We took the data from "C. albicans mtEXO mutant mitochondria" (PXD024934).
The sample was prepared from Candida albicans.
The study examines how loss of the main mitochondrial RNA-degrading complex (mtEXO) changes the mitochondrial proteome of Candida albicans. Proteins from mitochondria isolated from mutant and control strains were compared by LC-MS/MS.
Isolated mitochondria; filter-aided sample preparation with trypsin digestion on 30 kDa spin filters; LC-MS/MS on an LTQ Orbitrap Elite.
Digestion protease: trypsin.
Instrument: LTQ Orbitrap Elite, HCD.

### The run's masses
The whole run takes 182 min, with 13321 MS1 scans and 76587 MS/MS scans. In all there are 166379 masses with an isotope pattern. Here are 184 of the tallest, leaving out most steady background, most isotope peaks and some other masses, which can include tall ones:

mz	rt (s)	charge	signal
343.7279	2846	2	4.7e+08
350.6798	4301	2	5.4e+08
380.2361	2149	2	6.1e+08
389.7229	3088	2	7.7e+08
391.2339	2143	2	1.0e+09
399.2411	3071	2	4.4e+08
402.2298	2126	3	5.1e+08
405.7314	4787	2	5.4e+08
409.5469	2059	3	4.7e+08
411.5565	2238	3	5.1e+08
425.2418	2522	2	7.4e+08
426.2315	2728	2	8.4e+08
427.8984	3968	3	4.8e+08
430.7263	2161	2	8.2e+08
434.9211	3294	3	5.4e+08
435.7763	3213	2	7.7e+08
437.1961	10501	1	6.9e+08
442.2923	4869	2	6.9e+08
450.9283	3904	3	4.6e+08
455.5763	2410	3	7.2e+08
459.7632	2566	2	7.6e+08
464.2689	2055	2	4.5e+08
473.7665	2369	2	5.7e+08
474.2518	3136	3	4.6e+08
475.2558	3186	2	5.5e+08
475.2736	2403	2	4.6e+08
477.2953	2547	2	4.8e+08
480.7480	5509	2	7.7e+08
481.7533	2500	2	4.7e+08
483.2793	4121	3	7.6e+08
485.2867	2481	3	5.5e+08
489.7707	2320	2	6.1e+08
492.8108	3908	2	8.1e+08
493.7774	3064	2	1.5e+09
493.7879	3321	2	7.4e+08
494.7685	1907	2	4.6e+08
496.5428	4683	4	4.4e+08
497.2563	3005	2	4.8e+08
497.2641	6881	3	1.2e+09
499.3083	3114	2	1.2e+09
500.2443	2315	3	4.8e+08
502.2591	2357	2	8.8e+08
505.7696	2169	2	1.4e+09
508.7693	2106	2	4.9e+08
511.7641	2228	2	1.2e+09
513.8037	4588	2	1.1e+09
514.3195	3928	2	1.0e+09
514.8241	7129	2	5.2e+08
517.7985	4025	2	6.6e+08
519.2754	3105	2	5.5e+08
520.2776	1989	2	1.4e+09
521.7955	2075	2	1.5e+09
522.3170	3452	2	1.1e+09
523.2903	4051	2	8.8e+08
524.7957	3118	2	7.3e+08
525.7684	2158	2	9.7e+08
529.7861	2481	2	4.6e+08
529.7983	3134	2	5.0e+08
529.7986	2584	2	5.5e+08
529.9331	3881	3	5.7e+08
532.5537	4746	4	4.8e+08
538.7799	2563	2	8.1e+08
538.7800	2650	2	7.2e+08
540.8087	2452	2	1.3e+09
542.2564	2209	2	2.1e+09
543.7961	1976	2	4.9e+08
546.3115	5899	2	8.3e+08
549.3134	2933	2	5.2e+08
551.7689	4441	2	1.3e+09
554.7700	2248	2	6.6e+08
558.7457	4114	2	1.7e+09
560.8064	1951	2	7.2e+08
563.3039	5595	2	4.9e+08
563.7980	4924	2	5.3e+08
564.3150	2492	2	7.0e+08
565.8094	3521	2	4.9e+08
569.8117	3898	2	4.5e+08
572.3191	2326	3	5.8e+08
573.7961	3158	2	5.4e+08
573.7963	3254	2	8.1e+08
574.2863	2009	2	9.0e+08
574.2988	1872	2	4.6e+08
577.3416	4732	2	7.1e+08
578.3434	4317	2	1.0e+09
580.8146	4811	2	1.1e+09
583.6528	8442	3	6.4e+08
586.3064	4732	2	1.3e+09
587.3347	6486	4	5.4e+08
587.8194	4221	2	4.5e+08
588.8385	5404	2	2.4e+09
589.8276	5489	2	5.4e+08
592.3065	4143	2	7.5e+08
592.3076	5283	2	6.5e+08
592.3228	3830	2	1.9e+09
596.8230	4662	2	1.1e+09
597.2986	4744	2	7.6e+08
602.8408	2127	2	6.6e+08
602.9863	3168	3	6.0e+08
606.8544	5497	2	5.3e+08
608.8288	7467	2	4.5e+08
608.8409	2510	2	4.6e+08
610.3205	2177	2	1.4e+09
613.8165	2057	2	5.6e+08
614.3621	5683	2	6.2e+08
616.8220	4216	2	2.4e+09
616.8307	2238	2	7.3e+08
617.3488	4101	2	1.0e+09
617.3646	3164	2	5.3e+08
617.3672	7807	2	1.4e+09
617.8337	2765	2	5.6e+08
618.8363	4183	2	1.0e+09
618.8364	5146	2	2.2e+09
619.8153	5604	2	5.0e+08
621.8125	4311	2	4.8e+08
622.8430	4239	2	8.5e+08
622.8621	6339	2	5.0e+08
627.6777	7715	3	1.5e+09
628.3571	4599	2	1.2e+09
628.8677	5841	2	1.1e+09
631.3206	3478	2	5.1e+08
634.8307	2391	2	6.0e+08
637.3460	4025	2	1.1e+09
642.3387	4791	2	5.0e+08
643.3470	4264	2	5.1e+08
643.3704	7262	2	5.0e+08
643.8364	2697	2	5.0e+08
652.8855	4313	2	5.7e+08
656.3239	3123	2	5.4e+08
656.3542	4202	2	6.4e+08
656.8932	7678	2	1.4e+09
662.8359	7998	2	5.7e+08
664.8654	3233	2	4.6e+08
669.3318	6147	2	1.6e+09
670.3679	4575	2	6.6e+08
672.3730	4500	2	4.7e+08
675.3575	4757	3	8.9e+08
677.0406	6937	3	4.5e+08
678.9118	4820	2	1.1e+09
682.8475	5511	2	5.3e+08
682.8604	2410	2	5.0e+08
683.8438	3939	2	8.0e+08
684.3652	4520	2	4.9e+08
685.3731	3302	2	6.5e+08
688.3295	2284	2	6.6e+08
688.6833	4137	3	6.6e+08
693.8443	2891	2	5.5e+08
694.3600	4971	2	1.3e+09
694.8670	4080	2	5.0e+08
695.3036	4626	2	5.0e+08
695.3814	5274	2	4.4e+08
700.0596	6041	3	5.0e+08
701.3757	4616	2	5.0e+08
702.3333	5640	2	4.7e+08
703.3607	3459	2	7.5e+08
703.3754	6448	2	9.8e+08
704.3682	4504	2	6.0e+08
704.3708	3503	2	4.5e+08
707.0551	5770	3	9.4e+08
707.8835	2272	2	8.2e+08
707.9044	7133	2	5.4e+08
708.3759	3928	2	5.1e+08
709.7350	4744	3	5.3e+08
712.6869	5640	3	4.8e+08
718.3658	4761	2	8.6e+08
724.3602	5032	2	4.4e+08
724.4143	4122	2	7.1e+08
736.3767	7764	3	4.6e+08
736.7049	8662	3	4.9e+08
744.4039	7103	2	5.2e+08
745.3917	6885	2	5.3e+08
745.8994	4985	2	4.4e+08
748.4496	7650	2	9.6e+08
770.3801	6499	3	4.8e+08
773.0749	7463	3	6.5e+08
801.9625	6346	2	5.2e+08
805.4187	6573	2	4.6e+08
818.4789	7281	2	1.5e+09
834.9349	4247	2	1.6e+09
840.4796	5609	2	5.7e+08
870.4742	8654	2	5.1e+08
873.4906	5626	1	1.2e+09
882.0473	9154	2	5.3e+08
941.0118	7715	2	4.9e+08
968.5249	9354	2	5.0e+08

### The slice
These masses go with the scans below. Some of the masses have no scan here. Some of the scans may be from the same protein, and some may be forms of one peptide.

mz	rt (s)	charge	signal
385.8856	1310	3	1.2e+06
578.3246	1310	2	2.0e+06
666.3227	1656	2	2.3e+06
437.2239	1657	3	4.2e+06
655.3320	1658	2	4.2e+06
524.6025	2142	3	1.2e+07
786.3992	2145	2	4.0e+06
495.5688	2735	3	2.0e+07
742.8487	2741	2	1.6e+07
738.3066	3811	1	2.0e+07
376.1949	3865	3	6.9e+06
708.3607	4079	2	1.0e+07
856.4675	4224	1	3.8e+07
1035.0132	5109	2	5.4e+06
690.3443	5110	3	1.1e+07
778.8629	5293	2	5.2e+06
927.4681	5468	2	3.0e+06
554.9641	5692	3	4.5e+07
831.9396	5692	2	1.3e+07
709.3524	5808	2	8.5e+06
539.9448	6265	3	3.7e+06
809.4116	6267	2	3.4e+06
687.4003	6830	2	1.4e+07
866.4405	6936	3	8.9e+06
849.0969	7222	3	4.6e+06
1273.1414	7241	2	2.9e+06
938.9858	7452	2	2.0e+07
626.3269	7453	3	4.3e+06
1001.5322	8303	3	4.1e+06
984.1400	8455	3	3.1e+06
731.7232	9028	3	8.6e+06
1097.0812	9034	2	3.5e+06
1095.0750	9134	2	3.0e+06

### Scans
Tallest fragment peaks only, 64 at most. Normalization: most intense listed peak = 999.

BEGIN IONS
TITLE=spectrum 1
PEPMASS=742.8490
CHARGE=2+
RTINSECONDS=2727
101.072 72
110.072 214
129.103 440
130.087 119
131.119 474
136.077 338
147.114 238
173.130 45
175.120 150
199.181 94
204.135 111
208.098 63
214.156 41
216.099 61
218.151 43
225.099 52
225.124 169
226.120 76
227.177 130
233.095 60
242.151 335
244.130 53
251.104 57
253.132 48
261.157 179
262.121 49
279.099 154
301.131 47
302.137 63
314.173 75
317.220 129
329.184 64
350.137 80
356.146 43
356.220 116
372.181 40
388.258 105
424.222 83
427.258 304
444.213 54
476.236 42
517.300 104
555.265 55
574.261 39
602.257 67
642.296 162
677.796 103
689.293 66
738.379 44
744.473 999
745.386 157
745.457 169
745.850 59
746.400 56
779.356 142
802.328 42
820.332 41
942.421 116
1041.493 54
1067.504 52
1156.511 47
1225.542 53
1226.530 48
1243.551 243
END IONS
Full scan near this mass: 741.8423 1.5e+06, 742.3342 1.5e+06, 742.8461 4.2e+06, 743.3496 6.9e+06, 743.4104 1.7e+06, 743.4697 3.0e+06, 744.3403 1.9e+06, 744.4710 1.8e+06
What each peak is: y1 at 147.114, y2 at 261.157, y3 at 424.222, y4 at 555.265, y5 at 642.296, y6 at 779.356, y7 at 942.421, y8 at 1041.493, y9 at 1156.511, y10 at 1243.551, b2 at 242.151, b3 at 329.184, b4 at 444.213, y1-H2O at 129.103, y1-NH3 at 130.087, y2-NH3 at 244.130, y10-H2O at 1225.542, y10-NH3 at 1226.530, y11-NH3²⁺ at 677.796, b2-NH3 at 225.124, a2 at 214.156, int SDV at 302.137, imm Q at 101.072, imm H at 110.072, imm Y at 136.077
Leading candidate: LQSDVYHSMYNK
How sure: 99%

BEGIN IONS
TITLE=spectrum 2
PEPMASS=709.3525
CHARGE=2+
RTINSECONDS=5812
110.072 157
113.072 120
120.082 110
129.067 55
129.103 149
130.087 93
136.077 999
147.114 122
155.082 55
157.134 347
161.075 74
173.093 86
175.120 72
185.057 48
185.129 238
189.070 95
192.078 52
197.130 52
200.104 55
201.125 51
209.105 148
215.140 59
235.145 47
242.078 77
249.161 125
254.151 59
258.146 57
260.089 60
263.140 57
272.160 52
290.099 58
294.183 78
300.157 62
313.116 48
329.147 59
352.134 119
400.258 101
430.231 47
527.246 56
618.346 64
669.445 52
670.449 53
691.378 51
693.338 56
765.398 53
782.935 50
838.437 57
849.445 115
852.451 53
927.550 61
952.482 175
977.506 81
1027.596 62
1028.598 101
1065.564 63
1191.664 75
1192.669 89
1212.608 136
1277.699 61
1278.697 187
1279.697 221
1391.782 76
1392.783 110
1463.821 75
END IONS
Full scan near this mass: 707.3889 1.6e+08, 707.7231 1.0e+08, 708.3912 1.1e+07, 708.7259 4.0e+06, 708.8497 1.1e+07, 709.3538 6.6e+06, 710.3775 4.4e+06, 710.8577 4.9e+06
What each peak is: y1 at 147.114, y2 at 294.183, y8 at 838.437, y9 at 952.482, y10 at 1065.564, b2 at 189.070, b3 at 352.134, y1-H2O at 129.103, y1-NH3 at 130.087, y7-H2O at 691.378, a2 at 161.075, imm F at 120.082, imm Y at 136.077
Leading candidate: GMYINEGASSLFK with an M+1 precursor
How sure: 99%

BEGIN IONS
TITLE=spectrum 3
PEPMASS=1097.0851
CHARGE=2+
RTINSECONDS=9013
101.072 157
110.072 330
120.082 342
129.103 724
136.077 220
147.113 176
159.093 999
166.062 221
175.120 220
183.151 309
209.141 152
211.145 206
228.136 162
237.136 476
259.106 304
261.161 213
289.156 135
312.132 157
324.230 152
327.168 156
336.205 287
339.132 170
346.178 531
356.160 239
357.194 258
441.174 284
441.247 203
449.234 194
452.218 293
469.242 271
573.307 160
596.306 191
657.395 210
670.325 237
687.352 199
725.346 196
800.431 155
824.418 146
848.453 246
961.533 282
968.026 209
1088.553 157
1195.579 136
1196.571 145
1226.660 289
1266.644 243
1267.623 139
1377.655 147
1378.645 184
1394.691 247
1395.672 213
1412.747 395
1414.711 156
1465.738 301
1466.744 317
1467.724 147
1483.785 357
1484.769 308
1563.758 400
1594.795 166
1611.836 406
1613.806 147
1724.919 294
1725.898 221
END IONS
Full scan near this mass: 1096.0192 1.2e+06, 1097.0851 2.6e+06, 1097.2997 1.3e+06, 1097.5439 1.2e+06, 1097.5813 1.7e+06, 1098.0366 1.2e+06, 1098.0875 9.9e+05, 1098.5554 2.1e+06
What each peak is: y1 at 175.120, y8 at 848.453, y9 at 961.533, y11 at 1226.660, y12 at 1412.747, y13 at 1483.785, y14 at 1611.836, y15 at 1724.919, y17²⁺ at 968.026, b3 at 259.106, b4 at 356.160, b5 at 469.242, y13-H2O at 1465.738, y13-NH3 at 1466.744, y14-NH3 at 1594.795, b4-NH3 at 339.132, b5-NH3 at 452.218, b13-H2O at 1414.711, a5 at 441.247, precursor-NH3²⁺ at 1088.553, int PI-CO at 183.151, int PI at 211.145, int PII at 324.230, imm Q at 101.072, imm H at 110.072, imm W at 159.093
Leading candidate: SGNPIIQAWQHLSETGSVLR
How sure: 99%

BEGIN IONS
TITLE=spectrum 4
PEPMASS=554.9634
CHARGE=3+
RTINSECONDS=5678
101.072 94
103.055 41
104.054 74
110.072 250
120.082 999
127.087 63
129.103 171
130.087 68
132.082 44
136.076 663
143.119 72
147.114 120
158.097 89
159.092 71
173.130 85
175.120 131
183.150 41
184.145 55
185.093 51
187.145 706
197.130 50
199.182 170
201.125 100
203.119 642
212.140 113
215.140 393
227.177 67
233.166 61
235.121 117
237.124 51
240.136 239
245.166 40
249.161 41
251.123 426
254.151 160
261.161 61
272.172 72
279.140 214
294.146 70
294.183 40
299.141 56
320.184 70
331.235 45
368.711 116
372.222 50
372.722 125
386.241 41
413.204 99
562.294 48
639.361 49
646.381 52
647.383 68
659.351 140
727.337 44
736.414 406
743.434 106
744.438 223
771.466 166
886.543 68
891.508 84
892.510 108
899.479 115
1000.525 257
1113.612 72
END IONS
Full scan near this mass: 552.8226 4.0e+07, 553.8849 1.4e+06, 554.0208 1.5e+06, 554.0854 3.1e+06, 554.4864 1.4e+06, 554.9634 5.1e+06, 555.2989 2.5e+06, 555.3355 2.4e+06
What each peak is: y1 at 175.120, y5 at 639.361, y5²⁺ at 320.184, y6 at 736.414, y6²⁺ at 368.711, y7 at 899.479, y8 at 1000.525, y9 at 1113.612, a2 at 251.123, imm M at 104.054, imm H at 110.072, imm F at 120.082, imm Y at 136.076
Leading candidate: FMASLITYPHEVVR
How sure: 90%

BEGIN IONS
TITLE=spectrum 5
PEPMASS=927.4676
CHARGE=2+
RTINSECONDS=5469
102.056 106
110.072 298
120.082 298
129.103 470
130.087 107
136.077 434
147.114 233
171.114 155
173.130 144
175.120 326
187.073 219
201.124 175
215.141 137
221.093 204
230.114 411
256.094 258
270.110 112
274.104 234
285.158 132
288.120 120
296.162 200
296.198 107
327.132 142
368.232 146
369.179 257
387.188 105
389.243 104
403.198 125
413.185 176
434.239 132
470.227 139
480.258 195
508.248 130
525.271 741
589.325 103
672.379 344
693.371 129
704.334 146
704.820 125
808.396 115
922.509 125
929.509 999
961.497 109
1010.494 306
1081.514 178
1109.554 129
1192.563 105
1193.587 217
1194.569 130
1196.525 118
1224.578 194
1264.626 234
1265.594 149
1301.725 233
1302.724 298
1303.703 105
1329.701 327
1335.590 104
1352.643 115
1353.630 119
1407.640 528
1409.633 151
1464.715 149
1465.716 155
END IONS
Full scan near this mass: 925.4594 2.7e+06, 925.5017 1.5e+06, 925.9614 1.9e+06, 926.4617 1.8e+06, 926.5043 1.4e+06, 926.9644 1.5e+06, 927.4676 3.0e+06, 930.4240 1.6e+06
What each peak is: y1 at 175.120, y4 at 434.239, y10 at 1010.494, y11 at 1109.554, y12 at 1224.578, y13 at 1352.643, y14 at 1465.716, b4 at 387.188, b4-H2O at 369.179, b11-H2O at 1081.514, a2 at 129.103, int GET-H2O at 270.110, int GET at 288.120, imm E at 102.056, imm Y at 136.077
Leading candidate: VGETLQDVGAEYGVTTGR with an M+2 precursor
How sure: 90%

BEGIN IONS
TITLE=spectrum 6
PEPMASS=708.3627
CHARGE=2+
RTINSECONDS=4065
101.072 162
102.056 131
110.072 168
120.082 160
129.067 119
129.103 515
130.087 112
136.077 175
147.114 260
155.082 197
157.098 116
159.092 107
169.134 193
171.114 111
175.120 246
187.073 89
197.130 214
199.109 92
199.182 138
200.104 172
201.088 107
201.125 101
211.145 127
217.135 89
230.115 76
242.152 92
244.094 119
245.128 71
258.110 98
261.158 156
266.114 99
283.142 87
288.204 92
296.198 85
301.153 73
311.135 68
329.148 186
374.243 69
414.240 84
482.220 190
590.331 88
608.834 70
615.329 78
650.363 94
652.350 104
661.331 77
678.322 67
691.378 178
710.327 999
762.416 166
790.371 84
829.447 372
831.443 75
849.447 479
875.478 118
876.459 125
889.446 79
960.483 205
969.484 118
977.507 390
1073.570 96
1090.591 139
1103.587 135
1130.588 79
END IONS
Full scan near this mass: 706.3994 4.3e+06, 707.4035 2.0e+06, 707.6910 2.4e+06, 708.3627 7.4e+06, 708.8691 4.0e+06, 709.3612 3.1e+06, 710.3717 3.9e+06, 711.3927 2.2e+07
What each peak is: y1 at 147.114, y2 at 261.158, y3 at 374.243, y7 at 829.447, y9 at 1073.570, y10 at 1130.588, b2 at 157.098, y1-NH3 at 130.087, a2 at 129.103, imm Q at 101.072, imm E at 102.056, imm F at 120.082
Leading candidate: VGEGPFPTEQLNK
How sure: 99%

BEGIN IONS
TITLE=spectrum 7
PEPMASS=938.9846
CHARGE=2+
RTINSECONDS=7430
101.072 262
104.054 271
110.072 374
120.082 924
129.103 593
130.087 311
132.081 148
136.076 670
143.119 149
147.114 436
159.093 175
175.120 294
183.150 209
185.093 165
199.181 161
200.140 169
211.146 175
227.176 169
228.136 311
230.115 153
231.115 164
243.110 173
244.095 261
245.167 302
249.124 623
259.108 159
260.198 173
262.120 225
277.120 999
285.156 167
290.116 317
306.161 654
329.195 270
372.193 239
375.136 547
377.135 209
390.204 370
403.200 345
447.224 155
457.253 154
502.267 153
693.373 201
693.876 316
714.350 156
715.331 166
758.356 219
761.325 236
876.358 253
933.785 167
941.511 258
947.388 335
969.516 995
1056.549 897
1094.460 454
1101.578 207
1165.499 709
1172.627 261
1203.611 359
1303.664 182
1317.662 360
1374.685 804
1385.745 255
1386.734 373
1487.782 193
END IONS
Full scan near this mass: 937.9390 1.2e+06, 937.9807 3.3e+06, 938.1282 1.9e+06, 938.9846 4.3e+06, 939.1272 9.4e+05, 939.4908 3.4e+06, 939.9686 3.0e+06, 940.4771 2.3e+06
What each peak is: y1 at 175.120, y3 at 329.195, y4 at 457.253, y9 at 969.516, y10 at 1056.549, y11 at 1203.611, y12 at 1317.662, y13 at 1374.685, b2 at 277.120, b3 at 390.204, b2-H2O at 259.108, b3-H2O at 372.193, a2 at 249.124, int LGN at 285.156, imm Q at 101.072, imm F at 120.082
Leading candidate: EFLLGNFSPTNSIQGPR
How sure: 99%

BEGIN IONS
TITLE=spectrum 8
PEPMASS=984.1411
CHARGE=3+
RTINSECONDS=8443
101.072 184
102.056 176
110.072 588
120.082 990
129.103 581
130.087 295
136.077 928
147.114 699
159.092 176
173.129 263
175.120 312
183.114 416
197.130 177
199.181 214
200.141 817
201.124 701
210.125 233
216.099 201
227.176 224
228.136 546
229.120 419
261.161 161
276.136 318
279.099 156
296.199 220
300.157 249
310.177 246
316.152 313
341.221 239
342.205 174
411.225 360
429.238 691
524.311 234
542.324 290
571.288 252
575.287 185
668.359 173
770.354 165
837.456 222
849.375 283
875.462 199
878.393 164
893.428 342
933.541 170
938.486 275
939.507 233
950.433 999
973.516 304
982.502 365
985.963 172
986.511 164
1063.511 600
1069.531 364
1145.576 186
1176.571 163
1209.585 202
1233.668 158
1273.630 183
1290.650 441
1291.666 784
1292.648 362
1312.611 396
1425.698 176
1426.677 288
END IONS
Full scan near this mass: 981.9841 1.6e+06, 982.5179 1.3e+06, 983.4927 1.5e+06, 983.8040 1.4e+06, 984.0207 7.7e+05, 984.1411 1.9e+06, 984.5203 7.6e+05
What each peak is: y1 at 147.114, y2 at 310.177, y4 at 571.288, y6 at 849.375, y7 at 950.433, y8 at 1063.511, y10 at 1290.650, b2 at 228.136, b3 at 341.221, y1-H2O at 129.103, y1-NH3 at 130.087, y10-NH3 at 1273.630, b2-H2O at 210.125, b10-NH3 at 1209.585, b13-H2O²⁺ at 770.354, b15-NH3²⁺ at 878.393, a1 at 101.072, a2 at 200.141, int II-CO at 199.181, int LD-CO at 201.124, int TN at 216.099, int II at 227.176, int LD at 229.120, int YD at 279.099, int LDI at 342.205, imm E at 102.056, imm H at 110.072, imm F at 120.082, imm Y at 136.077
Leading candidate: QVLDIIHEYDTDDTNLITYDNFYK with an M+2 precursor
How sure: 90%

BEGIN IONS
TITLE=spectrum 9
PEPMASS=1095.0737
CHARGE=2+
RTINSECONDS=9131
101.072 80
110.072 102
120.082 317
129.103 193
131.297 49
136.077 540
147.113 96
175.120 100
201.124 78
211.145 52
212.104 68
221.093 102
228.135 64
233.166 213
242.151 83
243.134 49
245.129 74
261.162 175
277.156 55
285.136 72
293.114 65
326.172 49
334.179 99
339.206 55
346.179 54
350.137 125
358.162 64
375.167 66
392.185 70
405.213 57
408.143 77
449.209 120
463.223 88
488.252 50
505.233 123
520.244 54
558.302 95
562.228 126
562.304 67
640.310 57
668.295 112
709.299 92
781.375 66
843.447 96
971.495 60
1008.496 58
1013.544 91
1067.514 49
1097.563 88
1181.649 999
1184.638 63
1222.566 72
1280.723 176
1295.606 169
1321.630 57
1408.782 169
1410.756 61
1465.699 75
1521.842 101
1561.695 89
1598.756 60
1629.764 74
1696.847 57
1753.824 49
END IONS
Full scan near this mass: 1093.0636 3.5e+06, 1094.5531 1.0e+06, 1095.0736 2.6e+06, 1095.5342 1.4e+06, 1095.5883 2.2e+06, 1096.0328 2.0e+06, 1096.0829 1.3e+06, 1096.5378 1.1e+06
What each peak is: y1 at 175.120, y6 at 558.302, y8 at 843.447, y9 at 971.495, y11 at 1181.649, y12 at 1280.723, y13 at 1408.782, y14 at 1521.842, b2 at 261.162, b4 at 505.233, b5 at 668.295, b6 at 781.375, b8 at 1008.496, a2 at 233.166, int PI at 211.145, int QV at 228.135, int LQ at 242.151, int IE at 243.134, int YL at 277.156, int PIQ at 339.206, int IED at 358.162, int DYL at 392.185, int YLQ at 405.213, int EDY at 408.143, int DYLQ at 520.244, imm Q at 101.072, imm F at 120.082, imm Y at 136.077
Leading candidate: FIEDYLQVPIQWVGTGPAR
How sure: 99%

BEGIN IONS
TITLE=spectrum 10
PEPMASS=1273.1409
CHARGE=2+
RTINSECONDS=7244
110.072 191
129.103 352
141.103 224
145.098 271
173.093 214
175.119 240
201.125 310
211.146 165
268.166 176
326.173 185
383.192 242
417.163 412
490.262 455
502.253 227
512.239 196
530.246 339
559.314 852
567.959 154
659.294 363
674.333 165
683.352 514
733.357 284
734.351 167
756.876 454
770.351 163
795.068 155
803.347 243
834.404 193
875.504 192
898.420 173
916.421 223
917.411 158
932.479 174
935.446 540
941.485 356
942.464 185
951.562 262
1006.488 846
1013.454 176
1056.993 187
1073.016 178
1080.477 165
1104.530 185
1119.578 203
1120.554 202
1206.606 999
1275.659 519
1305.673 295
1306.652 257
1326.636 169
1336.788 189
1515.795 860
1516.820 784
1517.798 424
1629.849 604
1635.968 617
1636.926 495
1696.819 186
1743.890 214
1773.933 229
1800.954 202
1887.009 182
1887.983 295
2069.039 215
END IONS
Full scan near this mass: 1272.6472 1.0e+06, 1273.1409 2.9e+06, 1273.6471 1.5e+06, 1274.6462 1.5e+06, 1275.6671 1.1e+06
What each peak is: y4 at 490.262, y6 at 733.357, y7 at 834.404, y8 at 935.446, y9 at 1006.488, y10 at 1119.578, y11 at 1206.606, y12 at 1305.673, y14 at 1515.795, y15 at 1629.849, y18 at 1887.009, b2 at 173.093, b4 at 417.163, b5 at 530.246, b6 at 659.294, b8 at 803.347, b9 at 916.421, y1-H2O at 129.103, b5-H2O at 512.239, b9-H2O at 898.420, b10-NH3 at 1013.454, a2 at 145.098, a5 at 502.253, int SI at 201.125, int PL at 211.146
Leading candidate: TAEDLESGINPLVSIATTNESQQK
How sure: 99%

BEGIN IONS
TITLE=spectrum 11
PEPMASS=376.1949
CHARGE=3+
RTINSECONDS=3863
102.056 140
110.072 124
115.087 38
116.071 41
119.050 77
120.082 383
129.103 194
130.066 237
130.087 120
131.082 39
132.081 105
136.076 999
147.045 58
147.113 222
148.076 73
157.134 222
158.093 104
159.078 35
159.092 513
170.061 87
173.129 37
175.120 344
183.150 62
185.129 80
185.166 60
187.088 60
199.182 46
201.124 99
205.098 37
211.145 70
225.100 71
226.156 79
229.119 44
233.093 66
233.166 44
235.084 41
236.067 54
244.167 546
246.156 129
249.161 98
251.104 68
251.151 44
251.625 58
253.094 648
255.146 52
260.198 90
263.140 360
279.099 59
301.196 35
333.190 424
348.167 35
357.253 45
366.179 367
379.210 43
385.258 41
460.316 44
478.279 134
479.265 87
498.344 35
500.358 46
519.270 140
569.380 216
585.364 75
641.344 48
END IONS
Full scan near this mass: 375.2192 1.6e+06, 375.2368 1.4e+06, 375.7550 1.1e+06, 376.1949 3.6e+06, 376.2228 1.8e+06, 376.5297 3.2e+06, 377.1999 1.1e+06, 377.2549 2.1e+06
What each peak is: y1 at 175.120, y2 at 246.156, y3 at 333.190, y4 at 519.270, b2 at 253.094, b3 at 366.179, b4 at 479.265, y1-NH3 at 158.093, y4-NH3²⁺ at 251.625, b2-H2O at 235.084, b3-H2O at 348.167, a2 at 225.100, imm E at 102.056, imm H at 110.072, imm W at 159.092
Leading candidate: DHILEWSAR
How sure: 99%

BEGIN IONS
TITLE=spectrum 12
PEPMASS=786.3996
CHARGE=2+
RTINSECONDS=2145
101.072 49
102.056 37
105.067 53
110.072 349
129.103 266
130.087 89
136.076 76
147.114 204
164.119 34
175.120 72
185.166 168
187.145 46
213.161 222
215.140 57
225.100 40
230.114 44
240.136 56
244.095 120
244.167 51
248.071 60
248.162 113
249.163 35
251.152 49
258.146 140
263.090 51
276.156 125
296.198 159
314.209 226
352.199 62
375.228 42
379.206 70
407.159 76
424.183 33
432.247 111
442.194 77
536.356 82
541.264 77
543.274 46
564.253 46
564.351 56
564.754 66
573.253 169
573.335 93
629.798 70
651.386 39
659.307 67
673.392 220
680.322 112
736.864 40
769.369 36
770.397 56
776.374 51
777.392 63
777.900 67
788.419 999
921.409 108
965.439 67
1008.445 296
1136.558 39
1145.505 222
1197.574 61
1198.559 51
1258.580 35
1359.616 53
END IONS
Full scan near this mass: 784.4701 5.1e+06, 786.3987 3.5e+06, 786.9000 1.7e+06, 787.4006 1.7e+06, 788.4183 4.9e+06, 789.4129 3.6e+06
What each peak is: y1 at 147.114, y2 at 276.156, y3 at 375.228, y4 at 432.247, y8 at 921.409, y9 at 1008.445, y10 at 1145.505, y10²⁺ at 573.253, y11 at 1258.580, y11²⁺ at 629.798, y12²⁺ at 680.322, y13²⁺ at 736.864, b2 at 213.161, b3 at 314.209, b5 at 564.351, b6 at 651.386, b11 at 1197.574, y1-H2O at 129.103, y1-NH3 at 130.087, y2-H2O at 258.146, y5-NH3 at 543.274, y10-H2O²⁺ at 564.253, b3-H2O at 296.198, a2 at 185.166, a5 at 536.356, precursor-H2O²⁺ at 777.392, int LT-CO at 187.145, int LT at 215.140, int HS at 225.100, int SC[Carbamidomethyl] at 248.071, int LH at 251.152, int TLH at 352.199, imm Q at 101.072, imm E at 102.056, imm H at 110.072, precursor-H2O²⁺ iso1 at 777.900
Leading candidate: VLTLHSSC[Carbamidomethyl]NQGVEK
How sure: 99%

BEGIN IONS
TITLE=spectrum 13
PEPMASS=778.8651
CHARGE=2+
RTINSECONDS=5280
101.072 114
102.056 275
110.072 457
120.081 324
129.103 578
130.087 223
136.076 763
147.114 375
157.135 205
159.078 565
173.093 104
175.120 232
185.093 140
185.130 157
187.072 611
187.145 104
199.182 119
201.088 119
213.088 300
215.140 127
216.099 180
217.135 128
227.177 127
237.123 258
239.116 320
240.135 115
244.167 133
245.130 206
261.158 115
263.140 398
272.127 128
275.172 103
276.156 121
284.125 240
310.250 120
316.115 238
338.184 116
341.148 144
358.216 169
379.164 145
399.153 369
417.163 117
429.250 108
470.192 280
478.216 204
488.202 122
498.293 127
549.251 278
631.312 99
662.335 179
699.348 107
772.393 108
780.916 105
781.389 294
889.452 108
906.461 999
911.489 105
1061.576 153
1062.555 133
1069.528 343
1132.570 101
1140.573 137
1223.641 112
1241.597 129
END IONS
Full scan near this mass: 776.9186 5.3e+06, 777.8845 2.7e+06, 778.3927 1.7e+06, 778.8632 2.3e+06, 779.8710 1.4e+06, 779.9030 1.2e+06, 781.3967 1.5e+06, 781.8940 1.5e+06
What each peak is: y1 at 147.114, y2 at 276.156, y4 at 478.216, y5 at 549.251, y6 at 662.335, y8 at 906.461, y9 at 1069.528, y10 at 1140.573, y11 at 1241.597, b2 at 187.072, b3 at 316.115, b4 at 417.163, b5 at 488.202, y1-H2O at 129.103, y1-NH3 at 130.087, b4-H2O at 399.153, b5-H2O at 470.192, a2 at 159.078, int LA-CO at 157.135, int TA at 173.093, int LA at 185.130, int AE at 201.088, int PF-CO at 217.135, int PF at 245.130, int PFL at 358.216, int PFLA at 429.250, int PFLASD at 631.312, imm E at 102.056, imm F at 120.081, imm Y at 136.076
Leading candidate: DAETAYPFLASDEK
How sure: 99%

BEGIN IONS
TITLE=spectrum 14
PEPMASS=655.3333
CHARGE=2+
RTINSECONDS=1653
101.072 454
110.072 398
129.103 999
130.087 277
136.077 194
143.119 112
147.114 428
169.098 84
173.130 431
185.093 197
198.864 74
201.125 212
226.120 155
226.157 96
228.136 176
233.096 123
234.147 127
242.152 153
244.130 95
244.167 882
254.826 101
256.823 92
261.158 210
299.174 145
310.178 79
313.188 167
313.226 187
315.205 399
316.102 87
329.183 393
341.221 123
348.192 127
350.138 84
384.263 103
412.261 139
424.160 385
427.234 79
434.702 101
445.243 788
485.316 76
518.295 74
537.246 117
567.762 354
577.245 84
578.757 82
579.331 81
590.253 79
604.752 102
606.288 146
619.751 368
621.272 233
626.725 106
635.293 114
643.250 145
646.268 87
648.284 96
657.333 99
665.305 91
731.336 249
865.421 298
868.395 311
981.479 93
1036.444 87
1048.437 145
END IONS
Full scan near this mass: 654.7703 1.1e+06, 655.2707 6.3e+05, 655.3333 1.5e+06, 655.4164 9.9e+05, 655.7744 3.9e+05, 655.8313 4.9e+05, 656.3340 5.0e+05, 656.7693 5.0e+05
What each peak is: y1 at 147.114, y2 at 261.158, y3 at 348.192, y4 at 445.243, y7 at 731.336, y8 at 868.395, y8²⁺ at 434.702, y9 at 981.479, b2 at 201.125, b3 at 329.183, b5 at 579.331, b8 at 865.421, y1-H2O at 129.103, y1-NH3 at 130.087, y2-NH3 at 244.130, y4-H2O at 427.234, a2 at 173.130, int HGND at 424.160, imm Q at 101.072, imm H at 110.072
Leading candidate: SLQIHGNDPSNK
How sure: 99%

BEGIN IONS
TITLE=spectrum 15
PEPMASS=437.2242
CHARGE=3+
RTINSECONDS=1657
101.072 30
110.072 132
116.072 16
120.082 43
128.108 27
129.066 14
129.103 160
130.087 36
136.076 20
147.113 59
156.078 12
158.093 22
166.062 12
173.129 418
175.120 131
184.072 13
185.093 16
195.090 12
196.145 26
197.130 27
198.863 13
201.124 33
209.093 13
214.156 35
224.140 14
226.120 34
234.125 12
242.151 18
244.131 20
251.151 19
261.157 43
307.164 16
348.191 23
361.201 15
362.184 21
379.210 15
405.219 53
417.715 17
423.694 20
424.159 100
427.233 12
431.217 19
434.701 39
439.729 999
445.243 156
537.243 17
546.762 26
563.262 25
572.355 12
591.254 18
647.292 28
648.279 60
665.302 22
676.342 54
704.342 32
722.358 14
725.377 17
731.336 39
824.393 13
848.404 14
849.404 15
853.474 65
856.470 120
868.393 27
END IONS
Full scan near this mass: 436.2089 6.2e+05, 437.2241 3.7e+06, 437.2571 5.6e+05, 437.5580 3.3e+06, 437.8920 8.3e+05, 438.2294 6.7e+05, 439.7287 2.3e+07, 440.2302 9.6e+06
The same neutral mass as scan 14, in a different charge state and at about the same time. The peaks in common include that scan's b2, y1, y2, y3, y4, y7, y8 and y8²⁺.
What each peak is: y1 at 147.113, y2 at 261.157, y3 at 348.191, y4 at 445.243, y7 at 731.336, y8 at 868.393, y8²⁺ at 434.701, b2 at 201.124, y1-H2O at 129.103, y1-NH3 at 130.087, y2-NH3 at 244.131, y4-H2O at 427.233, y10-NH3²⁺ at 546.762, a2 at 173.129, precursor-H2O³⁺ at 431.217, int QIH at 379.210, int HGND at 424.159, imm Q at 101.072, imm H at 110.072
Leading candidate: SLQIHGNDPSNK
How sure: 99%

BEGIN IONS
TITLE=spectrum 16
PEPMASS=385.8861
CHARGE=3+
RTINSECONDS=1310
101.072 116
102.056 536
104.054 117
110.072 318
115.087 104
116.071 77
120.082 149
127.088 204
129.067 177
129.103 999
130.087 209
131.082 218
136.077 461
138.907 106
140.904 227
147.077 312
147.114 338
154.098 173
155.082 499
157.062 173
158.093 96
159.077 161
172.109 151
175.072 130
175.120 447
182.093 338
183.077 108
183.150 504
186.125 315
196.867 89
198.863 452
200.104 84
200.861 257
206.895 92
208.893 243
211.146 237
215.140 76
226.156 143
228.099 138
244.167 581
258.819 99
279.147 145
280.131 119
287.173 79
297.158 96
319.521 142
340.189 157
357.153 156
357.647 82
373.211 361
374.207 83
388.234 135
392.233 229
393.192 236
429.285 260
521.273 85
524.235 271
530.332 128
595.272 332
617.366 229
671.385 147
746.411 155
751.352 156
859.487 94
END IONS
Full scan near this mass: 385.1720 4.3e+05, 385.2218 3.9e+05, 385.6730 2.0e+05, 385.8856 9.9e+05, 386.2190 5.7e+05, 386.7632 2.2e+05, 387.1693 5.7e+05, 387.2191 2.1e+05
What each peak is: y1 at 147.114, y2 at 244.167, y4 at 429.285, y5 at 530.332, y6 at 617.366, y7 at 746.411, y8 at 859.487, y9³⁺ at 319.521, b2 at 200.104, b3 at 297.158, y1-H2O at 129.103, y1-NH3 at 130.087, y2-H2O at 226.156, b2-H2O at 182.093, b2-NH3 at 183.077, b3-H2O at 279.147, b3-NH3 at 280.131, b4-H2O at 392.233, b5-H2O at 521.273, a1 at 101.072, a2 at 172.109, int TGK at 287.173, int PLE at 340.189, int STGK at 374.207, imm E at 102.056
Leading candidate: QAPLESTGKPK
How sure: 99%

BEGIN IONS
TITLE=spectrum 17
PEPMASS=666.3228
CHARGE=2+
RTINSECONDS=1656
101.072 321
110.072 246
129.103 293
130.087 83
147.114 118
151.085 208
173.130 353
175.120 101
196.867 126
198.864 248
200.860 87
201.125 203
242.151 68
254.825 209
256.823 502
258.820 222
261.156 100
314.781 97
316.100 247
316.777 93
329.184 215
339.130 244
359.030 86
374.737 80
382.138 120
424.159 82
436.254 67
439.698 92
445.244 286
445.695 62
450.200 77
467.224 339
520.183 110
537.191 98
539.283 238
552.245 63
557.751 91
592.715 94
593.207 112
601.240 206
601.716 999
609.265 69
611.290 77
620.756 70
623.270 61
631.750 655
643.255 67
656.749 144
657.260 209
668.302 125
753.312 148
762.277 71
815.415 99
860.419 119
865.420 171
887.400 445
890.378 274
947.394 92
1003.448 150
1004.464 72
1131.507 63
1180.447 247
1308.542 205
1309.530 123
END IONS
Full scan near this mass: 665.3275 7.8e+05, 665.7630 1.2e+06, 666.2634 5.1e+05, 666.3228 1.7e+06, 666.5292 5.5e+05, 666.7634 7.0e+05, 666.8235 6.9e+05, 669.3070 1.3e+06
Relative to scan 14, the neutral mass is about 21.98 Da heavier. The peaks in common include scan 14's b2, b3, y1, y2 and y4. Shifted by that mass, divided by the ion's charge: scan 14's b8 to 887.400, y7 to 753.312, y8 to 890.378, y8²⁺ to 445.695, y9 to 1003.448.
What each peak is: y1 at 147.114, y2 at 261.156, y4 at 445.244, y7 at 753.312, y8 at 890.378, y8²⁺ at 445.695, y9 at 1003.448, y10 at 1131.507, b2 at 201.125, b3 at 329.184, b8 at 887.400, y1-H2O at 129.103, y1-NH3 at 130.087, y10-NH3²⁺ at 557.751, a2 at 173.130, imm Q at 101.072, imm H at 110.072
Leading candidate: SLQIHGNDPSNK plus a sodium ion in place of a proton (+21.982 Da), site not determined
How sure: 90%

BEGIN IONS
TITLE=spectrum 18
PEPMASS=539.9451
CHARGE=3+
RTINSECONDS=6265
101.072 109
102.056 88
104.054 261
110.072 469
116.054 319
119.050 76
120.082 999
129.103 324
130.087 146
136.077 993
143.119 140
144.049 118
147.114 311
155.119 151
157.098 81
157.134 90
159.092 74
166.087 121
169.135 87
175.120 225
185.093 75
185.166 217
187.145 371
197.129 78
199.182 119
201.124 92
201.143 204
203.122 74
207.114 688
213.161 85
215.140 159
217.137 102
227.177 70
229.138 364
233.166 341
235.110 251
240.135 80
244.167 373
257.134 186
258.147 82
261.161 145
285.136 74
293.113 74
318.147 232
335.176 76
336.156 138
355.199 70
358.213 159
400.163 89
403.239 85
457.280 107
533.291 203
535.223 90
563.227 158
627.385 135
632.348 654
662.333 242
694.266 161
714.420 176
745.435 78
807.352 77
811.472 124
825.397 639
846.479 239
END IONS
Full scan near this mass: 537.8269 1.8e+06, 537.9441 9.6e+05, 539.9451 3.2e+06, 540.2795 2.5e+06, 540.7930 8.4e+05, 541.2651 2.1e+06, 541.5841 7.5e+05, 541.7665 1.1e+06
What each peak is: y1 at 147.114, y2 at 244.167, y3 at 358.213, y4 at 457.280, y6 at 627.385, y7 at 714.420, y8 at 811.472, b4 at 563.227, b5 at 694.266, b6 at 807.352, y1-H2O at 129.103, y1-NH3 at 130.087, int SGL-H2O at 240.135, int SGL at 258.147, int LPSG at 355.199, int DFH at 400.163, imm M at 104.054, imm H at 110.072, imm F at 120.082, imm Y at 136.077
Leading candidate: YDFHMLPSGLVNPK
How sure: 99%

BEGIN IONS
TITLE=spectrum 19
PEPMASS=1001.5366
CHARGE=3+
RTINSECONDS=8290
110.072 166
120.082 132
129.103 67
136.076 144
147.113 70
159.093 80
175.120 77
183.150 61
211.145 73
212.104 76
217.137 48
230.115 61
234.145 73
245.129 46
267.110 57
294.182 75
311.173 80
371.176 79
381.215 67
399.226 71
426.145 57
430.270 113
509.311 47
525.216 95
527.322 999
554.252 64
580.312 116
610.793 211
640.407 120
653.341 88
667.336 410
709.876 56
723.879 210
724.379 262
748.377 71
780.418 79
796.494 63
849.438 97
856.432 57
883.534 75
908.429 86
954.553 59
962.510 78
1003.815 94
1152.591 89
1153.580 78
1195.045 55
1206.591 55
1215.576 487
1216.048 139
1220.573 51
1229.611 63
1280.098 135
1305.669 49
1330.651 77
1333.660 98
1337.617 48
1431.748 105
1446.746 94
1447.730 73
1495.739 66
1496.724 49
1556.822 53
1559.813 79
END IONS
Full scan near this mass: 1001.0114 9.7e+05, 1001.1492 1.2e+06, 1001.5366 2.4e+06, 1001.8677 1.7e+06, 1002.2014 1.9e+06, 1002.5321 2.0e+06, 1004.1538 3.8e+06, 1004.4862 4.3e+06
What each peak is: y1 at 147.113, y2 at 234.145, y4 at 430.270, y5 at 527.322, y6 at 640.407, y8 at 796.494, y9 at 883.534, y10 at 954.553, y12 at 1229.611, y13 at 1330.651, y15 at 1556.822, b2 at 211.145, b3 at 371.176, b8 at 908.429, b11 at 1220.573, b11²⁺ at 610.793, b12 at 1333.660, b12²⁺ at 667.336, b13 at 1446.746, b13²⁺ at 723.879, b14 at 1559.813, b14²⁺ at 780.418, y1-H2O at 129.103, y5-H2O at 509.311, a2 at 183.150, a12 at 1305.669, int PPV at 294.182, int PPVS at 381.215, imm H at 110.072, b13²⁺ iso1 at 724.379
Leading candidate: IPC[Carbamidomethyl]LADTHPTNIILLTC[Carbamidomethyl]DASGVLPPVSK
How sure: 99%

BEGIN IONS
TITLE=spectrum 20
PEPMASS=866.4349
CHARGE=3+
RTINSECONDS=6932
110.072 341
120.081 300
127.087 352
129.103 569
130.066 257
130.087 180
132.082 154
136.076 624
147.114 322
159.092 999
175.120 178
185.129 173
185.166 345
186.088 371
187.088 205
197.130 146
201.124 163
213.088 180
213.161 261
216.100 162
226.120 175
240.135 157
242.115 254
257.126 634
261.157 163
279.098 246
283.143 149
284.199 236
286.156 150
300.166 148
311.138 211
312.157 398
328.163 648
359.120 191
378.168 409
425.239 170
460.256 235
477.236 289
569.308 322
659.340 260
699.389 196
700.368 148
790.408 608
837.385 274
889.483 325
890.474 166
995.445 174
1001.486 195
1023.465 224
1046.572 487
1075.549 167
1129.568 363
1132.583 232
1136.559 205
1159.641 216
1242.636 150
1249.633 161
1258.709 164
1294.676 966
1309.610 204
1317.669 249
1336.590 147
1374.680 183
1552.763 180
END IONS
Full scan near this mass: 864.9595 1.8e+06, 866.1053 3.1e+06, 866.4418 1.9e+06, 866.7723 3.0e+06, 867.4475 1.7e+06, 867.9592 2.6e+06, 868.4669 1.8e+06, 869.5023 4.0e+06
What each peak is: y1 at 147.114, y3 at 261.157, y5 at 460.256, y9 at 790.408, y10 at 889.483, y11 at 1075.549, y12 at 1132.583, b2 at 201.124, b8 at 837.385, b9 at 1023.465, b10 at 1136.559, b11 at 1249.633, y1-H2O at 129.103, y1-NH3 at 130.087, b3-H2O at 312.157, int ANA at 257.126, imm H at 110.072, imm W at 159.092
Leading candidate: ISEHNANAWLLN[Deamidated]TGWVGSSVAQGGK
How sure: 70%
Could also be: ISEHNANAWLLNTGWVGSSVAQGGK with an M+1 precursor (20%)

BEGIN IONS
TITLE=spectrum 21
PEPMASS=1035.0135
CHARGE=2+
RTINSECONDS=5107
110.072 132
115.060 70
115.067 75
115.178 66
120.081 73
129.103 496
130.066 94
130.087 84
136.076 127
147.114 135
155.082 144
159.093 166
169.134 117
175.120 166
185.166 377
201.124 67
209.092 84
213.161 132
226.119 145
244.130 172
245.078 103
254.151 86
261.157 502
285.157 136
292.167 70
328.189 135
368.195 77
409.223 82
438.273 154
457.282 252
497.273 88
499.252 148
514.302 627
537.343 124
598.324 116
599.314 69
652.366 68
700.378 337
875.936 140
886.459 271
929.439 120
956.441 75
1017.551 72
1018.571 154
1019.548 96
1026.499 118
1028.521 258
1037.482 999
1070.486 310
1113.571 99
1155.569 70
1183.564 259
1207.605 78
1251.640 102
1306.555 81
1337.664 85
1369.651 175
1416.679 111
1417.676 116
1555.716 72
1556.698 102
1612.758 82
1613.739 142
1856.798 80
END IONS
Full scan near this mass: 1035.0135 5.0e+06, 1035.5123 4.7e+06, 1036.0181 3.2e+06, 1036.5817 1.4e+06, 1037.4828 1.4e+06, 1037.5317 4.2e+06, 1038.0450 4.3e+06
What each peak is: y1 at 147.114, y2 at 261.157, y4 at 457.282, y5 at 514.302, y6 at 700.378, y7 at 886.459, y9 at 1113.571, y11 at 1337.664, b2 at 213.161, b3 at 328.189, b9 at 956.441, b10 at 1070.486, b11 at 1183.564, b12 at 1369.651, b13 at 1555.716, b14 at 1612.758, y1-H2O at 129.103, y1-NH3 at 130.087, y2-NH3 at 244.130, y5-NH3 at 497.273, a2 at 185.166, a11 at 1155.569, precursor-NH3²⁺ at 1026.499, int GP at 155.082, int DE at 245.078, int GPV at 254.151, int GPVN at 368.195, imm H at 110.072, imm W at 159.093
Leading candidate: IVDESTSSHNIWWGPVNK
How sure: 99%

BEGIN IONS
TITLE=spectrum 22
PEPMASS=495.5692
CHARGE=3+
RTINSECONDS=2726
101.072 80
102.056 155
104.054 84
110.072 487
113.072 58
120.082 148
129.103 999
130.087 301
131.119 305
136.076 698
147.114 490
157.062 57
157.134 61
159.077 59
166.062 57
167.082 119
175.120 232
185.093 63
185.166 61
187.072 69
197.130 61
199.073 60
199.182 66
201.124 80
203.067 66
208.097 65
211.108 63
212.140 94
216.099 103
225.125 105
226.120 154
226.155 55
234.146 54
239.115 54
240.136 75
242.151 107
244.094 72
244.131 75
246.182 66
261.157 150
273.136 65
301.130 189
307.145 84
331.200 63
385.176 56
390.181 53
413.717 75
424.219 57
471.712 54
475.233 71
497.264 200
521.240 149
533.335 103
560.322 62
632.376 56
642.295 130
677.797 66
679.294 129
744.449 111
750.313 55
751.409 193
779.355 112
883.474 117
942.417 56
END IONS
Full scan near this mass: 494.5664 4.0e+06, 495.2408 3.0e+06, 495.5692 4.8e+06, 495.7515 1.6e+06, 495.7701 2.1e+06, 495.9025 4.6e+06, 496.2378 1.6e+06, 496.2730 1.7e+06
The same neutral mass as scan 1, in a different charge state and at about the same time. Recurring here: that scan's b2, y1, y2, y3, y5, y6 and y7.
What each peak is: y1 at 147.114, y2 at 261.157, y3 at 424.219, y5 at 642.295, y6 at 779.355, y6²⁺ at 390.181, y7 at 942.417, y7²⁺ at 471.712, b2 at 242.151, y1-H2O at 129.103, y1-NH3 at 130.087, y2-NH3 at 244.131, y11-NH3²⁺ at 677.797, b2-NH3 at 225.125, imm Q at 101.072, imm M at 104.054, imm H at 110.072, imm Y at 136.076
Leading candidate: LQSDVYHSMYNK
How sure: 99%

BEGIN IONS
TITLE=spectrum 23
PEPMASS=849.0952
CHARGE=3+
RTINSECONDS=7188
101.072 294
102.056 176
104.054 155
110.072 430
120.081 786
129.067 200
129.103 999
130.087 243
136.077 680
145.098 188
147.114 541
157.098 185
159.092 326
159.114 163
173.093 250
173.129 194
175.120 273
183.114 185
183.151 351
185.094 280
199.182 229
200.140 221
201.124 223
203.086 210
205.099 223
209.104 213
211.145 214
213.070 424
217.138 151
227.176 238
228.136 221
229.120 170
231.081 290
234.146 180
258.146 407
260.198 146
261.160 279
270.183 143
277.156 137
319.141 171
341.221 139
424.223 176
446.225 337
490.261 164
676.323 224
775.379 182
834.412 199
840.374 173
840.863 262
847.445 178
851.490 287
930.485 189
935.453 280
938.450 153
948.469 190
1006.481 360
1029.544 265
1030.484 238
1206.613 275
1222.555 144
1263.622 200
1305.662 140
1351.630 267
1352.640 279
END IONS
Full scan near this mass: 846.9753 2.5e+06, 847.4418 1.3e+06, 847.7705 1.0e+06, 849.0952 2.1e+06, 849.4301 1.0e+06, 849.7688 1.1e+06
The same neutral mass as scan 10, at another charge. Recurring here: that scan's b2, y4, y7, y8, y9, y11 and y12.
What each peak is: y1 at 147.114, y4 at 490.261, y7 at 834.412, y8 at 935.453, y9 at 1006.481, y11 at 1206.613, y12 at 1305.662, b2 at 173.093, b10 at 1030.484, y1-H2O at 129.103, y1-NH3 at 130.087, y2-NH3 at 258.146, a2 at 145.098, imm Q at 101.072, imm E at 102.056
Leading candidate: TAEDLESGINPLVSIATTNESQQK
How sure: 90%

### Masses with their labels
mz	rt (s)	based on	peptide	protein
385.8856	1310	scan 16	QAPLESTGKPK	RIM2
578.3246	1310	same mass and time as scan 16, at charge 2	QAPLESTGKPK	RIM2
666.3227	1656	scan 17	SLQIHGNDPSNK + a sodium ion in place of a proton (+21.982 Da) (site open)	RIM2
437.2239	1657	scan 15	SLQIHGNDPSNK	RIM2
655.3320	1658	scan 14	SLQIHGNDPSNK	RIM2
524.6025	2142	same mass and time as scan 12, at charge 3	VLTLHSSC[Carbamidomethyl]NQGVEK	PCK1
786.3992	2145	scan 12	VLTLHSSC[Carbamidomethyl]NQGVEK	PCK1
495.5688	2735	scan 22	LQSDVYHSMYNK	RIM2
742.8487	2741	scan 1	LQSDVYHSMYNK	RIM2
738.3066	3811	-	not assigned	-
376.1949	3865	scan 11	DHILEWSAR	RIM2
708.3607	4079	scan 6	VGEGPFPTEQLNK	ADE12
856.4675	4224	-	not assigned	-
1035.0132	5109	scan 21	IVDESTSSHNIWWGPVNK	PCK1
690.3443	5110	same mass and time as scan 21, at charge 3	IVDESTSSHNIWWGPVNK	PCK1
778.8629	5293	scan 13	DAETAYPFLASDEK	RIM2
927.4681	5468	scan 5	VGETLQDVGAEYGVTTGR with an M+2 precursor	ADE12
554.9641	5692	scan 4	FMASLITYPHEVVR	RIM2
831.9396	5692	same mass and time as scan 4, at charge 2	FMASLITYPHEVVR	RIM2
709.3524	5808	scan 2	GMYINEGASSLFK with an M+1 precursor	RIM2
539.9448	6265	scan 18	YDFHMLPSGLVNPK	ADE12
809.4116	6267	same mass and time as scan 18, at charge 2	YDFHMLPSGLVNPK	ADE12
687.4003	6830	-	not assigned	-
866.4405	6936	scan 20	ISEHNANAWLLN[Deamidated]TGWVGSSVAQGGK (uncertain)	PCK1
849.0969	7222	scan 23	TAEDLESGINPLVSIATTNESQQK	RIM2
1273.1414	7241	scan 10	TAEDLESGINPLVSIATTNESQQK	RIM2
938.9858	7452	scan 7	EFLLGNFSPTNSIQGPR	RIM2
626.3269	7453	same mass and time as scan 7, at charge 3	EFLLGNFSPTNSIQGPR	RIM2
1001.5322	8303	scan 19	IPC[Carbamidomethyl]LADTHPTNIILLTC[Carbamidomethyl]DASGVLPPVSK	PCK1
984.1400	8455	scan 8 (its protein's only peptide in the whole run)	QVLDIIHEYDTDDTNLITYDNFYK with an M+2 precursor	Centrin (A0A1D8PSM8) (rests on one peptide)
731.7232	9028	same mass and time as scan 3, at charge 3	SGNPIIQAWQHLSETGSVLR	RIM2
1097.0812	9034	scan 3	SGNPIIQAWQHLSETGSVLR	RIM2
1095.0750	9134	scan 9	FIEDYLQVPIQWVGTGPAR	ADE12

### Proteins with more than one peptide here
- Scans 1, 2, 3, 4, 7, 10, 11, 13, 14, 15, 16, 17, 22 and 23: 10 peptides of Mitochondrial thiamine pyrophosphate carrier 1 (RIM2, Q59TD1). These scans cover residues 15-28, 34-57, 106-117, 121-153, 178-194, 287-298, 302-310, 319-332 and 337-347 of its 399 residues.
- Scans 5, 6, 9 and 18: 4 peptides of Adenylosuccinate synthetase (ADE12, P0CH96). These scans cover residues 49-62, 275-305 and 402-420 of its 428 residues.
- Scans 12, 19, 20 and 21: 4 peptides of Phosphoenolpyruvate carboxykinase (ATP) (PCK1, A0A1D8PRM7). These scans cover residues 82-99, 234-247, 354-381 and 437-461 of its 553 residues.